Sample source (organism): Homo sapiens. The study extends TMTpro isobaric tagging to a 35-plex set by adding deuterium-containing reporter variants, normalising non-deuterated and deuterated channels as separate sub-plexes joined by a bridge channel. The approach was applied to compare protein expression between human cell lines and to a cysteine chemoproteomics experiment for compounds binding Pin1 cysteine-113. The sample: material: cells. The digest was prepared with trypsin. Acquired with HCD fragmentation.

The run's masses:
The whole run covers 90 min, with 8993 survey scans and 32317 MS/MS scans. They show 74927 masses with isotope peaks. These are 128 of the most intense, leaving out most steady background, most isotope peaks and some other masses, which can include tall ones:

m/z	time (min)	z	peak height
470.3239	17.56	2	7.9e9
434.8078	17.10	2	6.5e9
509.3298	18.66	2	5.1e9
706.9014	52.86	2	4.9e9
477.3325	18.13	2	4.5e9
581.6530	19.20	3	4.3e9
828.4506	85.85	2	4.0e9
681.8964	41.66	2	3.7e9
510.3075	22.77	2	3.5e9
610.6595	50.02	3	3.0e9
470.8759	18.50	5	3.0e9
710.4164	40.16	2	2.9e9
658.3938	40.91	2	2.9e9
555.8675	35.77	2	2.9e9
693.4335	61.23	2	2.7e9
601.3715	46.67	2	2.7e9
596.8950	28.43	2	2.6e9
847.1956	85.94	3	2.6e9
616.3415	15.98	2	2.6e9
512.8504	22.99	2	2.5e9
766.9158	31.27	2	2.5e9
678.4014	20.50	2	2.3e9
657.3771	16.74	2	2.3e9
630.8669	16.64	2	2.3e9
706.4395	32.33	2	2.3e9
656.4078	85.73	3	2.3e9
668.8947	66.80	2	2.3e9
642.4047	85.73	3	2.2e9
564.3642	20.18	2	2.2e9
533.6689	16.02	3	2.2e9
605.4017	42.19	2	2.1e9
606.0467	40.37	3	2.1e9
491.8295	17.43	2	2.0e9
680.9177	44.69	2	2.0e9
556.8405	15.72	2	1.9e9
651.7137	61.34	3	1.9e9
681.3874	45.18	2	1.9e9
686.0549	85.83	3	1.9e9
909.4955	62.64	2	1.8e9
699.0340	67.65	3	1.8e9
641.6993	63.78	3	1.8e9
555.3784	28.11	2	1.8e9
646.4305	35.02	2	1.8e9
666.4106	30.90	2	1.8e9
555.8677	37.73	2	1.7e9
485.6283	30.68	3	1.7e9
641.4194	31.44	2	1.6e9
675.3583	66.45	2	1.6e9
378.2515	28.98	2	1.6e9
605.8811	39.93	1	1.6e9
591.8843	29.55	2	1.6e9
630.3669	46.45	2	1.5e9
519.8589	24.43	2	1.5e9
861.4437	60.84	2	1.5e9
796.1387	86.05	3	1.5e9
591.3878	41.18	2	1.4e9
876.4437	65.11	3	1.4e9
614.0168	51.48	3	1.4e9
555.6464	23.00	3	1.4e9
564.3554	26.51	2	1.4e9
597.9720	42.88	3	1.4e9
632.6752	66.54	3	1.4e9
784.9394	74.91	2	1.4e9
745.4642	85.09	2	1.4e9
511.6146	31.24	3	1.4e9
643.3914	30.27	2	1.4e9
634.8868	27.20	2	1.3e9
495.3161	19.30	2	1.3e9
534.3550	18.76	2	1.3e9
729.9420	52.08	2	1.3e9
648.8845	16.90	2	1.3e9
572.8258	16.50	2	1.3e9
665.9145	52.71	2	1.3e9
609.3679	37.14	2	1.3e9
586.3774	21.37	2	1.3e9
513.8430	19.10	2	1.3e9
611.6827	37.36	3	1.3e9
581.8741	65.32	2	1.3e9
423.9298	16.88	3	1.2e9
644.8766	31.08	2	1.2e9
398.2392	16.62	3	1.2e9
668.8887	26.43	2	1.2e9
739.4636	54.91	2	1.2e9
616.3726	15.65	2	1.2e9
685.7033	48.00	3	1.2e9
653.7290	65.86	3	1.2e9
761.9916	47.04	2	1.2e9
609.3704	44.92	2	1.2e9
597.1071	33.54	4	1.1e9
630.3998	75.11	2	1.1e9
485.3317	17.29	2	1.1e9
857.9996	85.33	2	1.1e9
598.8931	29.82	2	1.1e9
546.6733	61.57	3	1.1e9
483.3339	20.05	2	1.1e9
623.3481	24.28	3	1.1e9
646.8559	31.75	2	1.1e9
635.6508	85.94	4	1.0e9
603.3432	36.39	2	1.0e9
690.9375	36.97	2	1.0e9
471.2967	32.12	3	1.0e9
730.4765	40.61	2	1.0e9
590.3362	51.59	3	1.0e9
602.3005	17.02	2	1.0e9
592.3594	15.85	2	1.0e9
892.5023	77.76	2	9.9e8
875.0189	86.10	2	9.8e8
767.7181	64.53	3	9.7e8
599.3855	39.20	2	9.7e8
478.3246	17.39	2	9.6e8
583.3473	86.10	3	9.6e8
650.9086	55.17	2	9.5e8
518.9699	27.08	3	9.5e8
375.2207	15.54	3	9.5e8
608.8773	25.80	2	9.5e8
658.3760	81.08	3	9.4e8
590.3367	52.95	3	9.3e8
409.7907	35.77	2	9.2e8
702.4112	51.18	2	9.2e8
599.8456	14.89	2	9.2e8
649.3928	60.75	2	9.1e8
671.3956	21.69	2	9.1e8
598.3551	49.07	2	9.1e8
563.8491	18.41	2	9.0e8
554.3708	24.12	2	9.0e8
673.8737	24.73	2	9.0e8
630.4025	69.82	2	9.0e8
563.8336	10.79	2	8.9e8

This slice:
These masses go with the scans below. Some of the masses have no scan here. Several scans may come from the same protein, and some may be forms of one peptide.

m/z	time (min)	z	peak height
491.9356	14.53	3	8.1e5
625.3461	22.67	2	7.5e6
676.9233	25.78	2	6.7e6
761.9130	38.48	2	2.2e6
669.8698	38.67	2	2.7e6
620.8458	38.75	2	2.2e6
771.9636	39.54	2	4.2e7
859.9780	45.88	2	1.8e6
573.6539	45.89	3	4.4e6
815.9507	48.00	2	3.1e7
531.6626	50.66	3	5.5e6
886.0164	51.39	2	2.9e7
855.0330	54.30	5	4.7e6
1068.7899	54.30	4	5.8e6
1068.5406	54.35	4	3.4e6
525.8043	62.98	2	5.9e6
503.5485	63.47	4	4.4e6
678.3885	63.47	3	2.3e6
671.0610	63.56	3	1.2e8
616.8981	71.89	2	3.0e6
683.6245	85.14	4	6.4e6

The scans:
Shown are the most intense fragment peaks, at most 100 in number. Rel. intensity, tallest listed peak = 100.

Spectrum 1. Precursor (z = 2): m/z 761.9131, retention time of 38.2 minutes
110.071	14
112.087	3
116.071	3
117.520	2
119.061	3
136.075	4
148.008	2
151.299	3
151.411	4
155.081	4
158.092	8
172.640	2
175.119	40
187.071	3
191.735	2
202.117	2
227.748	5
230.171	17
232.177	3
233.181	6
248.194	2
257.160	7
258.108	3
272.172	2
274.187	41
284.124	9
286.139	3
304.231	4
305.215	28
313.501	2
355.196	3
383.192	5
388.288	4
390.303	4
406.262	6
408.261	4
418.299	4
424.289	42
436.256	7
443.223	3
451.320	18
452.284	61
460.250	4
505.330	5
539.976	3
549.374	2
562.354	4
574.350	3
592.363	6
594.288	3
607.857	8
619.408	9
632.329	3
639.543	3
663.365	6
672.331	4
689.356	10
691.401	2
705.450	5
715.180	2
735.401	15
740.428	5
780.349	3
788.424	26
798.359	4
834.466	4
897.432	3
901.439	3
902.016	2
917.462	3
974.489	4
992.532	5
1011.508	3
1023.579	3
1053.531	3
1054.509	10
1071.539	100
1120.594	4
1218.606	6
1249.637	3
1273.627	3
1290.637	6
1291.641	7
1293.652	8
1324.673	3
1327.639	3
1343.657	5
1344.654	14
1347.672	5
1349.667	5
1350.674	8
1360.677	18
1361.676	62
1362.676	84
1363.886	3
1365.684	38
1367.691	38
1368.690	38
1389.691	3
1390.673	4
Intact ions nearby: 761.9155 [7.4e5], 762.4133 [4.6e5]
Suggested sequence: (tmtpro)-FPGEVGTAGEVR [99%]
Ions assigned:
175.119 y1
274.187 y2
460.250 y4
632.329 y6
689.356 y7
788.424 y8
917.462 y9
974.489 y10
1071.539 y11
452.284 b1
735.401 b4
834.466 b5
992.532 b7
1120.594 b9
1249.637 b10
158.092 y1-NH3
257.160 y2-NH3
443.223 y4-NH3
672.331 y7-NH3
1053.531 y11-H2O
1054.509 y11-NH3
424.289 a1
258.108 AGE internal
284.124 PGE internal
286.139 GEV internal
383.192 PGEV internal
112.087 Imm-R-NH3
305.215 whole tag

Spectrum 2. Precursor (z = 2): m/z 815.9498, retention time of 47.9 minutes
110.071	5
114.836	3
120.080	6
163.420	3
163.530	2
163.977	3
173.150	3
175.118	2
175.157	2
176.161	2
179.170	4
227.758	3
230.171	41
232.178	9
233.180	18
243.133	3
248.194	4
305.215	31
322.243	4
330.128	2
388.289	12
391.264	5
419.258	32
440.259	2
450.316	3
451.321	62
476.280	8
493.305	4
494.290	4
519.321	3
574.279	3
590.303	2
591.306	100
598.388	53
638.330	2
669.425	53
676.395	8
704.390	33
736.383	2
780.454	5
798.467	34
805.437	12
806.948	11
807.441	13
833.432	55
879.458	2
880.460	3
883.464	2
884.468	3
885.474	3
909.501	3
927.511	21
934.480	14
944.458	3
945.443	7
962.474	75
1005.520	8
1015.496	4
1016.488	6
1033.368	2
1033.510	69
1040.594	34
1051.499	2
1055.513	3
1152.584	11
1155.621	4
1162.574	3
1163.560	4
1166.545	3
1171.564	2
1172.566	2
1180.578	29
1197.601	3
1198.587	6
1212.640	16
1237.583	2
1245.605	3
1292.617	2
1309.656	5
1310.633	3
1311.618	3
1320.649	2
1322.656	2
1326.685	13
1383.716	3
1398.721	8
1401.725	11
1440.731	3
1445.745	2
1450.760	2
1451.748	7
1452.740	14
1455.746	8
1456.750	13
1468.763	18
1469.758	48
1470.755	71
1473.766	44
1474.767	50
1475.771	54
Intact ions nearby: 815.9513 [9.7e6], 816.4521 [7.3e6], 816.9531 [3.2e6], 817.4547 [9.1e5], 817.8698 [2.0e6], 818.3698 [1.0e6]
Suggested sequence: (tmtpro)-NGDLEEAFK(tmtpro) [99%]
Ions assigned:
451.321 y1
598.388 y2
669.425 y3
798.467 y4
927.511 y5
1040.594 y6
1155.621 y7
1212.640 y8
419.258 b1
476.280 b2
591.306 b3
704.390 b4
833.432 b5
962.474 b6
1033.510 b7
1180.578 b8
780.454 y4-H2O
909.501 y5-H2O
574.279 b3-NH3
944.458 b6-H2O
945.443 b6-NH3
1015.496 b7-H2O
1016.488 b7-NH3
1162.574 b8-H2O
1163.560 b8-NH3
391.264 a1
676.395 a4
805.437 a5
934.480 a6
1005.520 a7
1152.584 a8
806.948 p-H2O^2+
807.441 p-NH3^2+
243.133 LE internal
330.128 EEA internal
120.080 Imm-F
305.215 whole tag

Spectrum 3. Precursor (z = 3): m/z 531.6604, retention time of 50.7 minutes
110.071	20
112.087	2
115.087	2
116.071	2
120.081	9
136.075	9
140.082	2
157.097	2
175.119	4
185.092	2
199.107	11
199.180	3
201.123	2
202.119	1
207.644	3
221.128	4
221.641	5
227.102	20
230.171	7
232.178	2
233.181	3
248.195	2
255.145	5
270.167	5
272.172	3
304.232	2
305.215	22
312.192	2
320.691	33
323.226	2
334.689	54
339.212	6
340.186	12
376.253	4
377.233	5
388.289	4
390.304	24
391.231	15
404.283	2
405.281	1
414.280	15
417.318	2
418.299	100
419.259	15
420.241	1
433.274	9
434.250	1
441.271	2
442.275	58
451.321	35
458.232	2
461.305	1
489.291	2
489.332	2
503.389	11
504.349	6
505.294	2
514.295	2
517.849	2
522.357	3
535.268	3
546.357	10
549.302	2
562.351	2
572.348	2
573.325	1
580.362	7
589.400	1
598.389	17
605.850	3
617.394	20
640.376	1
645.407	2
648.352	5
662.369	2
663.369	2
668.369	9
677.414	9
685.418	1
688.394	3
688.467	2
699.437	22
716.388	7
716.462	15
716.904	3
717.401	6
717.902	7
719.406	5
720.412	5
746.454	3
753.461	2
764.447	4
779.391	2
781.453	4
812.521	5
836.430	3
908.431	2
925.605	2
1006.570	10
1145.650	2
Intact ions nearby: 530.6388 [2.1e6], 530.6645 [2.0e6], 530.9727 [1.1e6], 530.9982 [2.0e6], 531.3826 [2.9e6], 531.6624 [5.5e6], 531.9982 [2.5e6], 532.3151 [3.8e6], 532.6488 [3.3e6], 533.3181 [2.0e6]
Suggested sequence: (tmtpro)-HPELITFK(tmtpro) [99%]
Ions assigned:
451.321 y1
598.389 y2
699.437 y3
812.521 y4
925.605 y5
442.275 b1
221.641 b1^2+
270.167 b2^2+
668.369 b3
334.689 b3^2+
781.453 b4
391.231 b4^2+
489.291 b6-H2O^2+
414.280 a1
640.376 a3
753.461 a4
340.186 PEL internal
110.071 Imm-H
120.081 Imm-F
305.215 whole tag

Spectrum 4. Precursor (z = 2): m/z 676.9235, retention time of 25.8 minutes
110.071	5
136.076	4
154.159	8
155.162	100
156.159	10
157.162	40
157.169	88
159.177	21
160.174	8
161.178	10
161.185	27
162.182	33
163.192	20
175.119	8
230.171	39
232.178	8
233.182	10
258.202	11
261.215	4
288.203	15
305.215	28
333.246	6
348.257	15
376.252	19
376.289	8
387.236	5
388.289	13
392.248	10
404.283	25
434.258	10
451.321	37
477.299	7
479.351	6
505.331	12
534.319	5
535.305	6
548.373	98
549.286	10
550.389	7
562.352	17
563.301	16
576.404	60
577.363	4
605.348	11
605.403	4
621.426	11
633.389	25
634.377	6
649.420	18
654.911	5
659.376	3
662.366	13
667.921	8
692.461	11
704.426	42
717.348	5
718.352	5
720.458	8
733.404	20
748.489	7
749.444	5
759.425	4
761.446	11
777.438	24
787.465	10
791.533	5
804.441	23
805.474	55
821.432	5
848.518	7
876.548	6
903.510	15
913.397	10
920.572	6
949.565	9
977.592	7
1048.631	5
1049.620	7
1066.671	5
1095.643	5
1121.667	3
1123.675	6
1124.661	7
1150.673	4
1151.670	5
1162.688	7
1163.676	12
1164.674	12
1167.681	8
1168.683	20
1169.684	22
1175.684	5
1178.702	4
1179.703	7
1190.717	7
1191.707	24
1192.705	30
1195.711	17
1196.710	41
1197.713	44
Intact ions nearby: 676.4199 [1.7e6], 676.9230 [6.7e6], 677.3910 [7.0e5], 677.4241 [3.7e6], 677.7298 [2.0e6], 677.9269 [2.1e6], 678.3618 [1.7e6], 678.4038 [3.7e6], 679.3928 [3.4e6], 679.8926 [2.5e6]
Suggested sequence: (tmtpro)-VNSVTPK(tmtpro) [95%]
Ions assigned:
451.321 y1
548.373 y2
649.420 y3
748.489 y4
949.565 y6
404.283 b1
704.426 b4
805.474 b5
787.465 b5-H2O
376.289 a1
577.363 a3
667.921 p-H2O^2+
305.215 whole tag

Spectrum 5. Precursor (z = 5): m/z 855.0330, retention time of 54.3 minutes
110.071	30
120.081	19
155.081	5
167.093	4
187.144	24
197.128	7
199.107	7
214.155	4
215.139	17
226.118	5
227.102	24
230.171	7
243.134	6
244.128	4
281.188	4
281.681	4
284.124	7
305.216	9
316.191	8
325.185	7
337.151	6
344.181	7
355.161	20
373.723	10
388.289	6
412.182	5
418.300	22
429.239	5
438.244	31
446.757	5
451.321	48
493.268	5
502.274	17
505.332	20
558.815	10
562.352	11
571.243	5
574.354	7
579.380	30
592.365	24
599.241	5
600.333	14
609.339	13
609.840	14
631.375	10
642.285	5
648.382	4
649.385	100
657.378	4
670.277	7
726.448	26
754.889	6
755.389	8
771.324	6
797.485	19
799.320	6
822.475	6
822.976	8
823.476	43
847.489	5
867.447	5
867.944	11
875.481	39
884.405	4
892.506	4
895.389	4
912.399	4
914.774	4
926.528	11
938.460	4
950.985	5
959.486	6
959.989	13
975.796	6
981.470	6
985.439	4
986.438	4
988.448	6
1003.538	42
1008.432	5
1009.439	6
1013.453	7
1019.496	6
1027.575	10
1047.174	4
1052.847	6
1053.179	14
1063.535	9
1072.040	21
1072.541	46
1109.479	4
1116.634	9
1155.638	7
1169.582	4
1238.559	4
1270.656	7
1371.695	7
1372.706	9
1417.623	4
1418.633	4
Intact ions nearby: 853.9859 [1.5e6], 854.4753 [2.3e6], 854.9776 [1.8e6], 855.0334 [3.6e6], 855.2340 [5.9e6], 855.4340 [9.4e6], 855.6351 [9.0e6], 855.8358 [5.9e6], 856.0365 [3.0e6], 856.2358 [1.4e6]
Suggested sequence: (tmtpro)-LSSGPEQITLEASSTEGHPGAPSPQHTDQTEAFQK(tmtpro) [99%]
Ions assigned:
451.321 y1
579.380 y2
726.448 y3
797.485 y4
926.528 y5
1027.575 y6
1155.638 y7
1270.656 y8
754.889 y10^2+
867.447 y12^2+
959.486 y14^2+
1072.040 y17^2+
418.300 b1
505.332 b2
592.365 b3
649.385 b4
875.481 b6
1003.538 b7
1116.634 b8
562.352 y2-NH3
281.681 y2-NH3^2+
1063.535 y17-NH3^2+
574.354 b3-H2O
631.375 b4-H2O
847.489 a6
155.081 GP internal
187.144 IT-CO internal
197.128 IT-H2O internal
199.107 PE-CO internal
215.139 IT internal
226.118 PQ internal
227.102 PE internal
243.134 LE internal
284.124 GPE internal
337.151 PEQ-H2O internal
344.181 TLE internal
355.161 PEQ internal
412.182 GPEQ internal
110.071 Imm-H
120.081 Imm-F
305.216 whole tag
755.389 y10^2+ M+1
959.989 y14^2+ M+1
1072.541 y17^2+ M+1

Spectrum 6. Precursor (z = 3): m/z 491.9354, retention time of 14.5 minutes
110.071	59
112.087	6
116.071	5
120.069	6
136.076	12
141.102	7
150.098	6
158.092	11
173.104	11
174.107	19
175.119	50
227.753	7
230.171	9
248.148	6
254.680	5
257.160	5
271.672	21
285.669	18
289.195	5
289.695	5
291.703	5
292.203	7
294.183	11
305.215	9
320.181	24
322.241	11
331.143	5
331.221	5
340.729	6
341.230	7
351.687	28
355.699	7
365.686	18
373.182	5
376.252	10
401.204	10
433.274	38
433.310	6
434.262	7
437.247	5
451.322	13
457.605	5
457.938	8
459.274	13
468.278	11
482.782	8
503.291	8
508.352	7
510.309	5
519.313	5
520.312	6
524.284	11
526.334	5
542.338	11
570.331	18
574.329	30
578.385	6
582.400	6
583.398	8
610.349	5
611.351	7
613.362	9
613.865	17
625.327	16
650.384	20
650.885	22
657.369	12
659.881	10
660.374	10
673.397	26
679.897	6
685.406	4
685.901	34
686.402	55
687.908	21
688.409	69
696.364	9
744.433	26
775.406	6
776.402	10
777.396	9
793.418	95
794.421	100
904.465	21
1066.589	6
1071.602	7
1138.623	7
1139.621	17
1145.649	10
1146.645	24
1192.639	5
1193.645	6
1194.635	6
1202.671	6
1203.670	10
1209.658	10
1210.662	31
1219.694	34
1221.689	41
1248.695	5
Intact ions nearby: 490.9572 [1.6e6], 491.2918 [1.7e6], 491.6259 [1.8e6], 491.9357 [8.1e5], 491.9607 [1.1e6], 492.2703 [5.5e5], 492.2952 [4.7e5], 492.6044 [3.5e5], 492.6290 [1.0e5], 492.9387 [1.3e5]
Suggested sequence: (tmtpro)-AGHC(cam)AVAINTR [99%]
Ions assigned:
175.119 y1
503.291 y4
574.329 y5
673.397 y6
744.433 y7
904.465 y8
376.252 b1
433.274 b2
570.331 b3
285.669 b3^2+
365.686 b4^2+
401.204 b5^2+
158.092 y1-NH3
373.182 y3-NH3
1066.589 b8-H2O
542.338 a3
331.143 C(cam)AV internal
110.071 Imm-H
112.087 Imm-R-NH3
305.215 whole tag

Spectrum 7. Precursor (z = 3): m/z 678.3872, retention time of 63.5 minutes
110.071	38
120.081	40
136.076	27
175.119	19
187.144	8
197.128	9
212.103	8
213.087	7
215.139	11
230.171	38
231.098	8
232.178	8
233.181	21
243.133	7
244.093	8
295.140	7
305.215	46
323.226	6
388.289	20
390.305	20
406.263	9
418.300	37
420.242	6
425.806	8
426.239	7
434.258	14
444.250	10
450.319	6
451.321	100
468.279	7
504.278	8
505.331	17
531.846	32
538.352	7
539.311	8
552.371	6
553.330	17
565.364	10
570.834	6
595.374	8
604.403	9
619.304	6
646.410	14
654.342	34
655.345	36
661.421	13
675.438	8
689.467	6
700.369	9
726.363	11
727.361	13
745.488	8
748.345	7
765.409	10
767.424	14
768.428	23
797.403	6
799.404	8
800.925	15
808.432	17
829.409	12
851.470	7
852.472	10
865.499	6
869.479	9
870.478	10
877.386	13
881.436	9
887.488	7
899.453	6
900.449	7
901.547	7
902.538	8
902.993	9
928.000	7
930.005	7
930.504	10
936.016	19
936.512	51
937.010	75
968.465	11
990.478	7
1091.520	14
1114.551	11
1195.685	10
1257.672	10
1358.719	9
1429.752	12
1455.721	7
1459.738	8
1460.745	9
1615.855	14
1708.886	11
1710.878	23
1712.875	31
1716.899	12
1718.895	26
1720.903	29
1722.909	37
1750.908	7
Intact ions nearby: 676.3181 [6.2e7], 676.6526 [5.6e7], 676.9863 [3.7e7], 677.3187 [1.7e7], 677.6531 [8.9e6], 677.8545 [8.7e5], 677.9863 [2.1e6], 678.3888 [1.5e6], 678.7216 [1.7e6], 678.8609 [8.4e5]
Suggested sequence: (tmtpro)-ISVATGALEAAQGSK(tmtpro) and a sodium ion in place of a proton (+21.982 Da), position not fixed by the fragments [90%]
Ions assigned:
451.321 y1
538.352 y2
595.374 y3
865.499 y6
1257.672 y10
1358.719 y11
1429.752 y12
1615.855 y14
808.432 y14^2+
418.300 b1
505.331 b2
604.403 b3
675.438 b4
390.305 a1
305.215 whole tag

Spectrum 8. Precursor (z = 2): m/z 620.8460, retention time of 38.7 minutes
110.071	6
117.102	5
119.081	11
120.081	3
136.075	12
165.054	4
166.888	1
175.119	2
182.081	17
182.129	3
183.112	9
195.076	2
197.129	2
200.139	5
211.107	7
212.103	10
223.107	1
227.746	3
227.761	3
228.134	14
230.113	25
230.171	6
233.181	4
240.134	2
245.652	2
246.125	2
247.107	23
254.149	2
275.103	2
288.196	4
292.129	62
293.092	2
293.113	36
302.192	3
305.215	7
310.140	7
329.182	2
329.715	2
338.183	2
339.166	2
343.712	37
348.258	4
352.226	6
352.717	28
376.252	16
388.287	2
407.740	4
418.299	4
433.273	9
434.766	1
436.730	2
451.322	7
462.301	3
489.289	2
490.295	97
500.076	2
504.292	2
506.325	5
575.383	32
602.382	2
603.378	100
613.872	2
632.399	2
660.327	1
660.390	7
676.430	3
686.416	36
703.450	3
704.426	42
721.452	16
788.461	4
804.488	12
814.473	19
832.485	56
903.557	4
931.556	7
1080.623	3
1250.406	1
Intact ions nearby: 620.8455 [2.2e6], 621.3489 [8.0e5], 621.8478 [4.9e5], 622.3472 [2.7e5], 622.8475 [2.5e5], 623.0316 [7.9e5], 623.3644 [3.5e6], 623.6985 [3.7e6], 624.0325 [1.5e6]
Suggested sequence: (tmtpro)-AGGITQVQY [99%]
Ions assigned:
182.081 y1
310.140 y2
376.252 b1
433.273 b2
490.295 b3
603.378 b4
704.426 b5
832.485 b6
931.556 b7
292.129 y2-H2O
293.113 y2-NH3
686.416 b5-H2O
814.473 b6-H2O
348.258 a1
462.301 a3
575.383 a4
676.430 a5
804.488 a6
903.557 a7
200.139 QV-CO internal
212.103 TQ-H2O internal
228.134 QV internal
230.113 TQ internal
329.182 TQV internal
136.075 Imm-Y
305.215 whole tag

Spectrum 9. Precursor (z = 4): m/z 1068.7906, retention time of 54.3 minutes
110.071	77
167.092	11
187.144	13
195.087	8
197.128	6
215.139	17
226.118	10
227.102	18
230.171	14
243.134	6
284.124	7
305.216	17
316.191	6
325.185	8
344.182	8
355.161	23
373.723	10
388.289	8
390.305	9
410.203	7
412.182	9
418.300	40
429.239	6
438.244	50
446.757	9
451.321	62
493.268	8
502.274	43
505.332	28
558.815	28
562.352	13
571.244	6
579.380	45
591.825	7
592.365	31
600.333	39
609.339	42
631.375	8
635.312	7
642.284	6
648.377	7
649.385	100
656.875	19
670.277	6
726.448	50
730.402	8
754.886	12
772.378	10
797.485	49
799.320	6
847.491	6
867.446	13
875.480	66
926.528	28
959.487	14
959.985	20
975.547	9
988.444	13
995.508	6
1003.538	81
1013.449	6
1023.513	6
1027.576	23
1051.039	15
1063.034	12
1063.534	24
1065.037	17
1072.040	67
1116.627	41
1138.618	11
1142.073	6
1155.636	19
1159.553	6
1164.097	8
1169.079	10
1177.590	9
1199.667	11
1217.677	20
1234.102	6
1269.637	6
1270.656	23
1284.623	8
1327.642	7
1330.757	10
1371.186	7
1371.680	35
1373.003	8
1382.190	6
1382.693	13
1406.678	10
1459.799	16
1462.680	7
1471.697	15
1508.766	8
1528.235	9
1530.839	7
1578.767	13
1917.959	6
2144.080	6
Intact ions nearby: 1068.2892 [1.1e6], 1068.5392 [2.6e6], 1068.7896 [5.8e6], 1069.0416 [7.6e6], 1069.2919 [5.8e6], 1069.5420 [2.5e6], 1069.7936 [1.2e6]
Suggested sequence: (tmtpro)-LSSGPEQITLEASSTEGHPGAPSPQHTDQTEAFQK(tmtpro) at M+1 [99%]
Ions assigned:
451.321 y1
579.380 y2
726.448 y3
797.485 y4
926.528 y5
1027.576 y6
1155.636 y7
1270.656 y8
1508.766 y10
754.886 y10^2+
867.446 y12^2+
1917.959 y14
959.487 y14^2+
1023.513 y16^2+
1072.040 y17^2+
1169.079 y19^2+
1327.642 y22^2+
1406.678 y24^2+
418.300 b1
505.332 b2
592.365 b3
649.385 b4
875.480 b6
1003.538 b7
1116.627 b8
1217.677 b9
1330.757 b10
1459.799 b11
1530.839 b12
1065.037 b18^2+
1142.073 b20^2+
1177.590 b21^2+
1269.637 b23^2+
1382.190 b25^2+
562.352 y2-NH3
1138.618 y7-NH3
1063.034 y17-H2O^2+
1063.534 y17-NH3^2+
1462.680 y25-NH3^2+
631.375 b4-H2O
1199.667 b9-H2O
390.305 a1
847.491 a6
975.547 a7
167.092 GH-CO internal
187.144 IT-CO internal
195.087 GH internal
197.128 IT-H2O internal
215.139 IT internal
226.118 PQ internal
227.102 PE internal
243.134 LE internal
284.124 GPE internal
344.182 TLE internal
355.161 PEQ internal
410.203 PSPQ internal
412.182 GPEQ internal
110.071 Imm-H
305.216 whole tag
959.985 y14^2+ M+1
1382.693 b25^2+ M+1

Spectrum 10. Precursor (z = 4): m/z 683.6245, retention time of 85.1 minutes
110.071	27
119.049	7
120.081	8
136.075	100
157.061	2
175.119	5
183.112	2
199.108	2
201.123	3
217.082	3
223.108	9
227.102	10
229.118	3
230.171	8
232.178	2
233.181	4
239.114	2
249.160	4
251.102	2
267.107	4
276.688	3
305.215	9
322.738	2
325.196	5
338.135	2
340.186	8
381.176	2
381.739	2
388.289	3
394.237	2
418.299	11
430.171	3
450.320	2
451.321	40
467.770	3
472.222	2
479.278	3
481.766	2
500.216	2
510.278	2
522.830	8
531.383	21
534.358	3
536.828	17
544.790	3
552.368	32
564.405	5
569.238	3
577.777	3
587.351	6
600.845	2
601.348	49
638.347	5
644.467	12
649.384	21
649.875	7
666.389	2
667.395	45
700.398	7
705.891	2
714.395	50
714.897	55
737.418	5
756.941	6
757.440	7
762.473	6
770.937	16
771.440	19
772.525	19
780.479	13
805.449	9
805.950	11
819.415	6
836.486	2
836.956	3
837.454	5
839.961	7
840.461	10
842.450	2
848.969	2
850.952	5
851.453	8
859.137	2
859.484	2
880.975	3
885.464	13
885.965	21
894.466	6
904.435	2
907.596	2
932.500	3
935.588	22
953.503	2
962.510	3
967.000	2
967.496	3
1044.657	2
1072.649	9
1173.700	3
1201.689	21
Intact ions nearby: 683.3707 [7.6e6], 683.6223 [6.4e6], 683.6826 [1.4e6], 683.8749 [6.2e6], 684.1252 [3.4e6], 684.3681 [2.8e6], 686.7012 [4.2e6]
Suggested sequence: (tmtpro)-LLIQYHEPELC(cam)SYLDTK(tmtpro) at M+1 [99%]
Ions assigned:
451.321 y1
552.368 y2
276.688 y2^2+
667.395 y3
780.479 y4
418.299 b1
531.383 b2
644.467 b3
772.525 b4
935.588 b5
1072.649 b6
536.828 b6^2+
1201.689 b7
601.348 b7^2+
649.875 b8^2+
714.395 b9^2+
770.937 b10^2+
850.952 b11^2+
894.466 b12^2+
534.358 y2-H2O
649.384 y3-H2O
325.196 y3-H2O^2+
762.473 y4-H2O
381.739 y4-H2O^2+
885.464 b12-H2O^2+
885.965 b12-NH3^2+
967.000 b13-H2O^2+
967.496 b13-NH3^2+
907.596 a5
1044.657 a6
1173.700 a7
199.108 EP-CO internal
201.123 LD-CO internal
217.082 DT internal
223.108 SY-CO internal
227.102 EP internal
229.118 LD internal
239.114 HE-CO internal
251.102 SY internal
267.107 HE internal
340.186 PEL internal
430.171 YHE internal
500.216 PELC(cam) internal
110.071 Imm-H
136.075 Imm-Y
305.215 whole tag
714.897 b9^2+ M+1
771.440 b10^2+ M+1
851.453 b11^2+ M+1

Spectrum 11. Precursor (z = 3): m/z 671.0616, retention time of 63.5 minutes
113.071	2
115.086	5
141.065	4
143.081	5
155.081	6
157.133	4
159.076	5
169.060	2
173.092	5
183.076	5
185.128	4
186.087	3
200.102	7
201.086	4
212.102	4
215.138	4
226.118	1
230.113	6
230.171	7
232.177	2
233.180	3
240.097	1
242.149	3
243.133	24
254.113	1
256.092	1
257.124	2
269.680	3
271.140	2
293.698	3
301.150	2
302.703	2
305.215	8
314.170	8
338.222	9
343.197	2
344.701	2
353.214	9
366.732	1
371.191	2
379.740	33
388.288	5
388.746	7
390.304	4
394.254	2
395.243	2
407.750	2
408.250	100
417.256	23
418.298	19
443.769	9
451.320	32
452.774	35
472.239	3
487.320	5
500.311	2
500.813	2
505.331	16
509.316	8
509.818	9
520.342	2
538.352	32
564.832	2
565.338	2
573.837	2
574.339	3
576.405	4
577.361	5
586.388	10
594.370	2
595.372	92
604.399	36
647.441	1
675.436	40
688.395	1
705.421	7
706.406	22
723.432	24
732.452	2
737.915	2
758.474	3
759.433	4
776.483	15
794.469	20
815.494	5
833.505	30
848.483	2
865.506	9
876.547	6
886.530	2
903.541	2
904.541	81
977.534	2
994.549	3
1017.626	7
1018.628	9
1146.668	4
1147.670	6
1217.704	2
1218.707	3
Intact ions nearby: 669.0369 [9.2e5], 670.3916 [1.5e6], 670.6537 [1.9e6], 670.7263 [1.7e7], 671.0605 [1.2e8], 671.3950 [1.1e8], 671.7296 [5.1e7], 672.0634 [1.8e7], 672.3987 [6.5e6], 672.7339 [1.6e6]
Against scan 7, this peptide measures about 21.98 Da lighter. Recurring here: that scan's b1, b2, b3, b4, y1, y2, y3 and y6.
Suggested sequence: (tmtpro)-ISVATGALEAAQGSK(tmtpro) [99%]
Ions assigned:
451.320 y1
538.352 y2
269.680 y2^2+
595.372 y3
723.432 y4
794.469 y5
865.506 y6
994.549 y7
418.298 b1
505.331 b2
604.399 b3
675.436 b4
776.483 b5
833.505 b6
904.541 b7
1017.626 b8
1146.668 b9
1217.704 b10
520.342 y2-H2O
577.361 y3-H2O
705.421 y4-H2O
706.406 y4-NH3
353.214 y4-H2O^2+
848.483 y6-NH3
487.320 b2-H2O
586.388 b3-H2O
758.474 b5-H2O
815.494 b6-H2O
886.530 b7-H2O
390.304 a1
576.405 a3
647.441 a4
876.547 a7
115.086 AA-CO internal
141.065 TG-H2O internal
143.081 AA internal
155.081 AT-H2O internal
157.133 AL-CO internal
159.076 TG internal
173.092 AT internal
183.076 EA-H2O internal
185.128 AL internal
186.087 QG internal
200.102 AQ internal
201.086 EA internal
212.102 ATG-H2O internal
215.138 LE-CO internal
230.113 ATG internal
242.149 GAL internal
243.133 LE internal
257.124 AQG internal
271.140 AAQ internal
301.150 ATGA internal
314.170 ALE internal
343.197 TGAL internal
371.191 GALE internal
305.215 whole tag
1018.628 b8 M+1
1147.670 b9 M+1

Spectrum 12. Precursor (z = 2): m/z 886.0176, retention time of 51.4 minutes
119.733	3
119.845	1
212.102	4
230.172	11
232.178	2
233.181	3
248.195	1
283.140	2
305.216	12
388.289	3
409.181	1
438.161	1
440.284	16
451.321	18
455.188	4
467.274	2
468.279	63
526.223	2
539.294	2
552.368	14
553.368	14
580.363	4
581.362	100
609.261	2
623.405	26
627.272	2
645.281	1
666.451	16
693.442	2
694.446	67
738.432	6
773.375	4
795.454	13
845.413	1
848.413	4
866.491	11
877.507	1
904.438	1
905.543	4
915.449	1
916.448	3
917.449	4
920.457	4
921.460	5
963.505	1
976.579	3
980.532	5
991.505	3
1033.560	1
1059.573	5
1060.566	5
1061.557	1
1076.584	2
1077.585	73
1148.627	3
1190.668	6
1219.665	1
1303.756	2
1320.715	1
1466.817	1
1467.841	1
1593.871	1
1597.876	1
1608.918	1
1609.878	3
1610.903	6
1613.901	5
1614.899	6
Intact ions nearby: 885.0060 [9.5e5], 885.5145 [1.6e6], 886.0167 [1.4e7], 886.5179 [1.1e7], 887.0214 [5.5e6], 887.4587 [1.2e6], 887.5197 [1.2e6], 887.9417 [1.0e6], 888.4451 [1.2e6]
Suggested sequence: (tmtpro)-YLIPNAGDATK(tmtpro) [99%]
Ions assigned:
451.321 y1
552.368 y2
623.405 y3
738.432 y4
795.454 y5
866.491 y6
980.532 y7
1077.585 y8
539.294 y8^2+
1190.668 y9
1303.756 y10
468.279 b1
581.362 b2
694.446 b3
905.543 b5
976.579 b6
1148.627 b8
1219.665 b9
1320.715 b10
963.505 y7-NH3
1059.573 y8-H2O
1060.566 y8-NH3
440.284 a1
553.368 a2
666.451 a3
877.507 p-NH3^2+
212.102 PN internal
283.140 PNA internal
455.188 PNAGD internal
526.223 PNAGDA internal
305.216 whole tag

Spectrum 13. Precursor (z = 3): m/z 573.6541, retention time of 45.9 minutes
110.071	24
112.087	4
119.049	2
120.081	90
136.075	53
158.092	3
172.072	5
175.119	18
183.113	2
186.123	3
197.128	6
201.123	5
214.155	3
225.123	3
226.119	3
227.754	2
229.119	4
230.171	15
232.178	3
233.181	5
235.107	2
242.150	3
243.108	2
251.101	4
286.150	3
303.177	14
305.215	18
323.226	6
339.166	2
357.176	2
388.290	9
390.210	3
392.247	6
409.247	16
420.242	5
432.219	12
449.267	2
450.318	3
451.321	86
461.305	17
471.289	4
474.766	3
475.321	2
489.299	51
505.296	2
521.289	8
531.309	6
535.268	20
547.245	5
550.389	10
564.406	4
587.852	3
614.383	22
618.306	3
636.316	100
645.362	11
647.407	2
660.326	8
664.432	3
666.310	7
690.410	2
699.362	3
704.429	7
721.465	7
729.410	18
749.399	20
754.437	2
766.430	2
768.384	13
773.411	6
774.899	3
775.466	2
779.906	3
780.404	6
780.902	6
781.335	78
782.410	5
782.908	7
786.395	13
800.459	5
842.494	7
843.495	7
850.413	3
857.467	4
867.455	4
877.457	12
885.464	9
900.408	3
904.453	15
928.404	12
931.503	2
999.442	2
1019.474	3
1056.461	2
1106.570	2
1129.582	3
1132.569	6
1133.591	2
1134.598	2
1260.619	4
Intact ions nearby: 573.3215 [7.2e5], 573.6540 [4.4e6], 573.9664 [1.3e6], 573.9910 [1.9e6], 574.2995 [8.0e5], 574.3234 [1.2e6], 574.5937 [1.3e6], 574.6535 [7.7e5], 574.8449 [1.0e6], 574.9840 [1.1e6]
Suggested sequence: (tmtpro)-SEDIQLDYK(tmtpro) [99%]
Ions assigned:
451.321 y1
614.383 y2
729.410 y3
842.494 y4
392.247 b1
521.289 b2
636.316 b3
749.399 b4
877.457 b5
618.306 b3-H2O
357.176 DIQ internal
136.075 Imm-Y
305.215 whole tag
843.495 y4 M+1

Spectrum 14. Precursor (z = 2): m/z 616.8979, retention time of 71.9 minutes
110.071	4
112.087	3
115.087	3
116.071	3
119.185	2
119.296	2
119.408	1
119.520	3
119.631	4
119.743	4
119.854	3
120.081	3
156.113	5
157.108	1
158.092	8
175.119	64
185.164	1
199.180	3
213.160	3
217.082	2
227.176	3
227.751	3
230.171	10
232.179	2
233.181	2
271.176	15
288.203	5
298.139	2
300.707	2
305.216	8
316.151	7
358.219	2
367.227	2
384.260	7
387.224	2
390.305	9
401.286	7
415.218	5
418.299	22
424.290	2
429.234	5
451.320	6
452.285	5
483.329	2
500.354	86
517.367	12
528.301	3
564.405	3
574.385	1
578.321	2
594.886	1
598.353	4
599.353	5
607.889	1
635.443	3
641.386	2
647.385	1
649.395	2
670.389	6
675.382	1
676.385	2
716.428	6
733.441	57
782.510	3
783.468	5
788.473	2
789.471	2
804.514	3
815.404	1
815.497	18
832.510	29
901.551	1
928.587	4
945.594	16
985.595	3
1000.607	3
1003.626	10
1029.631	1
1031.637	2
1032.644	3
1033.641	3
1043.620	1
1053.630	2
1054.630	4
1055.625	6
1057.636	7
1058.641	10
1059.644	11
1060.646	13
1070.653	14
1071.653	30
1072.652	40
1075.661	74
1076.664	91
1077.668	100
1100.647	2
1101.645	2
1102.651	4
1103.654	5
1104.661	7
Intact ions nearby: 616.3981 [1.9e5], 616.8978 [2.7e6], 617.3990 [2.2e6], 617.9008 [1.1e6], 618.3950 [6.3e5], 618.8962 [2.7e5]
Suggested sequence: (tmtpro)-IVTDVLLR [99%]
Ions assigned:
175.119 y1
288.203 y2
401.286 y3
500.354 y4
716.428 y6
815.497 y7
418.299 b1
517.367 b2
733.441 b4
832.510 b5
945.594 b6
157.108 y1-H2O
158.092 y1-NH3
271.176 y2-NH3
384.260 y3-NH3
483.329 y4-NH3
598.353 y5-NH3
390.305 a1
804.514 a5
607.889 p-H2O^2+
298.139 VTD-H2O internal
316.151 VTD internal
415.218 VTDV internal
429.234 TDVL internal
112.087 Imm-R-NH3
305.216 whole tag

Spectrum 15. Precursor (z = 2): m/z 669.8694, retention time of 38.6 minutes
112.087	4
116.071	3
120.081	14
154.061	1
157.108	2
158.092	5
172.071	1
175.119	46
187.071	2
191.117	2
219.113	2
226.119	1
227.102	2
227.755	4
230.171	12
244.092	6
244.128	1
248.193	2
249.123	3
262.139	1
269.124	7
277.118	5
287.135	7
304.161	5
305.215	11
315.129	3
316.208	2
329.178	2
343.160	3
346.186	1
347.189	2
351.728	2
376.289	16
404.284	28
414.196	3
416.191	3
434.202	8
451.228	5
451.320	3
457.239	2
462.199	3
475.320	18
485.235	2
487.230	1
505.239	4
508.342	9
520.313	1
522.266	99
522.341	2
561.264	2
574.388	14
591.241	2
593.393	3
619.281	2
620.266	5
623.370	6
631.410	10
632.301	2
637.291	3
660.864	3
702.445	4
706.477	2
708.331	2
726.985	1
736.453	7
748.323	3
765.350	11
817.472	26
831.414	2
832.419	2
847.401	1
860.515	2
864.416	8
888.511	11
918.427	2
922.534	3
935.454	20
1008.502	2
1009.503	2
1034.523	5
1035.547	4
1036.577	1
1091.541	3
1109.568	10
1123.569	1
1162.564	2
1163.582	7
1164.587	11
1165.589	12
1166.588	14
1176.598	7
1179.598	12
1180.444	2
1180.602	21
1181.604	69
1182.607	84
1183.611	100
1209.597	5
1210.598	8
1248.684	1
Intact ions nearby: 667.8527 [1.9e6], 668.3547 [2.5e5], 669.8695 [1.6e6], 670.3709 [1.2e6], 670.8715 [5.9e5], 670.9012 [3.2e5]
Suggested sequence: (tmtpro)-VAVGADAFER [99%]
Ions assigned:
175.119 y1
304.161 y2
451.228 y3
522.266 y4
637.291 y5
708.331 y6
765.350 y7
864.416 y8
935.454 y9
404.284 b1
475.320 b2
574.388 b3
631.410 b4
702.445 b5
817.472 b6
888.511 b7
157.108 y1-H2O
158.092 y1-NH3
287.135 y2-NH3
434.202 y3-NH3
505.239 y4-NH3
619.281 y5-H2O
620.266 y5-NH3
748.323 y7-NH3
918.427 y9-NH3
376.289 a1
860.515 a7
660.864 p-H2O^2+
187.071 AD internal
191.117 AF-CO internal
219.113 AF internal
244.092 GAD internal
249.123 FE-CO internal
277.118 FE internal
315.129 GADA internal
343.160 VGAD internal
112.087 Imm-R-NH3
120.081 Imm-F
305.215 whole tag

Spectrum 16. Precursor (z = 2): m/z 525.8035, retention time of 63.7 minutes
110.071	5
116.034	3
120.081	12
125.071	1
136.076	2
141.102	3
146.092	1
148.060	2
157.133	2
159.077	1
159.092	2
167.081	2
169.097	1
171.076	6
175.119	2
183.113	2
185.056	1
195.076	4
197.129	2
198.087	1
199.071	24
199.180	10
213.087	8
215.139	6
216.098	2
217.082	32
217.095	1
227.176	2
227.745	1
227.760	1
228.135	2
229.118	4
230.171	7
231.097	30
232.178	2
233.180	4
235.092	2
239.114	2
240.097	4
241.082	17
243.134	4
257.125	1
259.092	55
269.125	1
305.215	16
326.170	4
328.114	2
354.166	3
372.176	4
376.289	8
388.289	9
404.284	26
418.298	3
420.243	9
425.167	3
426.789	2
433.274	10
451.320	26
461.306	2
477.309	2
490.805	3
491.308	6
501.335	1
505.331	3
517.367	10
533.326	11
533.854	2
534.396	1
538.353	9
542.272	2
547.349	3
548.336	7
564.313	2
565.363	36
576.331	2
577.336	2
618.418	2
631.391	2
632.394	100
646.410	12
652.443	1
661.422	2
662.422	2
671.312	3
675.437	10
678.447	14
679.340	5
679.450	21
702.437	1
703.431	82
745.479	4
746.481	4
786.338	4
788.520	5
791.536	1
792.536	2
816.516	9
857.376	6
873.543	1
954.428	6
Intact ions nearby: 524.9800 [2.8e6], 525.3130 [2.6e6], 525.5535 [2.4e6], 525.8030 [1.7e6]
Suggested sequence: (tmtpro)-VLDALES [75%]
Ions assigned:
235.092 y2
404.284 b1
517.367 b2
632.394 b3
703.431 b4
816.516 b5
217.082 y2-H2O
376.289 a1
675.437 a4
788.520 a5
305.215 whole tag

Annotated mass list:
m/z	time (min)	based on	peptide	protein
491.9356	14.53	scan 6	(tmtpro)-AGHC(cam)AVAINTR	HCFC1
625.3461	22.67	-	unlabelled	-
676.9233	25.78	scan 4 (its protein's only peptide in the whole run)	(tmtpro)-VNSVTPK(tmtpro)	ZNF280C (rests on one peptide)
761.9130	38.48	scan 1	(tmtpro)-FPGEVGTAGEVR	CIC
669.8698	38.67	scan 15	(tmtpro)-VAVGADAFER	MXRA8
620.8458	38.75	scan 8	(tmtpro)-AGGITQVQY	CIC
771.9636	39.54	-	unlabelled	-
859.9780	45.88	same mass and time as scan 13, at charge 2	(tmtpro)-SEDIQLDYK(tmtpro)	MXRA8
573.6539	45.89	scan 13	(tmtpro)-SEDIQLDYK(tmtpro)	MXRA8
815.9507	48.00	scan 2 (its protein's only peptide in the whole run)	(tmtpro)-NGDLEEAFK(tmtpro)	ERCC6L (rests on one peptide)
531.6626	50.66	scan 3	(tmtpro)-HPELITFK(tmtpro)	TBC1D23
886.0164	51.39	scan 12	(tmtpro)-YLIPNAGDATK(tmtpro)	TBC1D23
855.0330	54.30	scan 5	(tmtpro)-LSSGPEQITLEASSTEGHPGAPSPQHTDQTEAFQK(tmtpro)	PDXDC1
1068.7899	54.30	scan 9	(tmtpro)-LSSGPEQITLEASSTEGHPGAPSPQHTDQTEAFQK(tmtpro) at M+1	PDXDC1
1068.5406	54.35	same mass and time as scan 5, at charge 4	(tmtpro)-LSSGPEQITLEASSTEGHPGAPSPQHTDQTEAFQK(tmtpro)	PDXDC1
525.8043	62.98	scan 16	(tmtpro)-VLDALES (uncertain)	TBC1D23, if the peptide is right
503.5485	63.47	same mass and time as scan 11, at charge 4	(tmtpro)-ISVATGALEAAQGSK(tmtpro)	HCFC1
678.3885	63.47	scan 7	(tmtpro)-ISVATGALEAAQGSK(tmtpro) plus a sodium ion in place of a proton (+21.982 Da), site not determined	HCFC1
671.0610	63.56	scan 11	(tmtpro)-ISVATGALEAAQGSK(tmtpro)	HCFC1
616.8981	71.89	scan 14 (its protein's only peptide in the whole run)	(tmtpro)-IVTDVLLR	BRWD3 (rests on one peptide)
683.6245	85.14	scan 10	(tmtpro)-LLIQYHEPELC(cam)SYLDTK(tmtpro) at M+1	TBC1D23

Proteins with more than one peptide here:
- Scans 1 and 8: 2 peptides of Protein capicua homolog (CIC, Q96RK0). These scans cover residues 824-835 and 1728-1736 of its 2517 residues.
- Scans 3, 10 and 12: 3 peptides of TBC1 domain family member 23 (TBC1D23, Q9NUY8). These scans cover residues 173-189, 650-657 and 674-684 of its 699 residues. Scan 16 may belong here too.
- Scans 6, 7 and 11: 2 peptides of Host cell factor 1 (HCFC1, P51610). These scans cover residues 323-333 and 1149-1163 of its 2035 residues.
- Scans 13 and 15: 2 peptides of Matrix remodeling-associated protein 8 (MXRA8, Q9BRK3). These scans cover residues 243-252 and 402-410 of its 442 residues.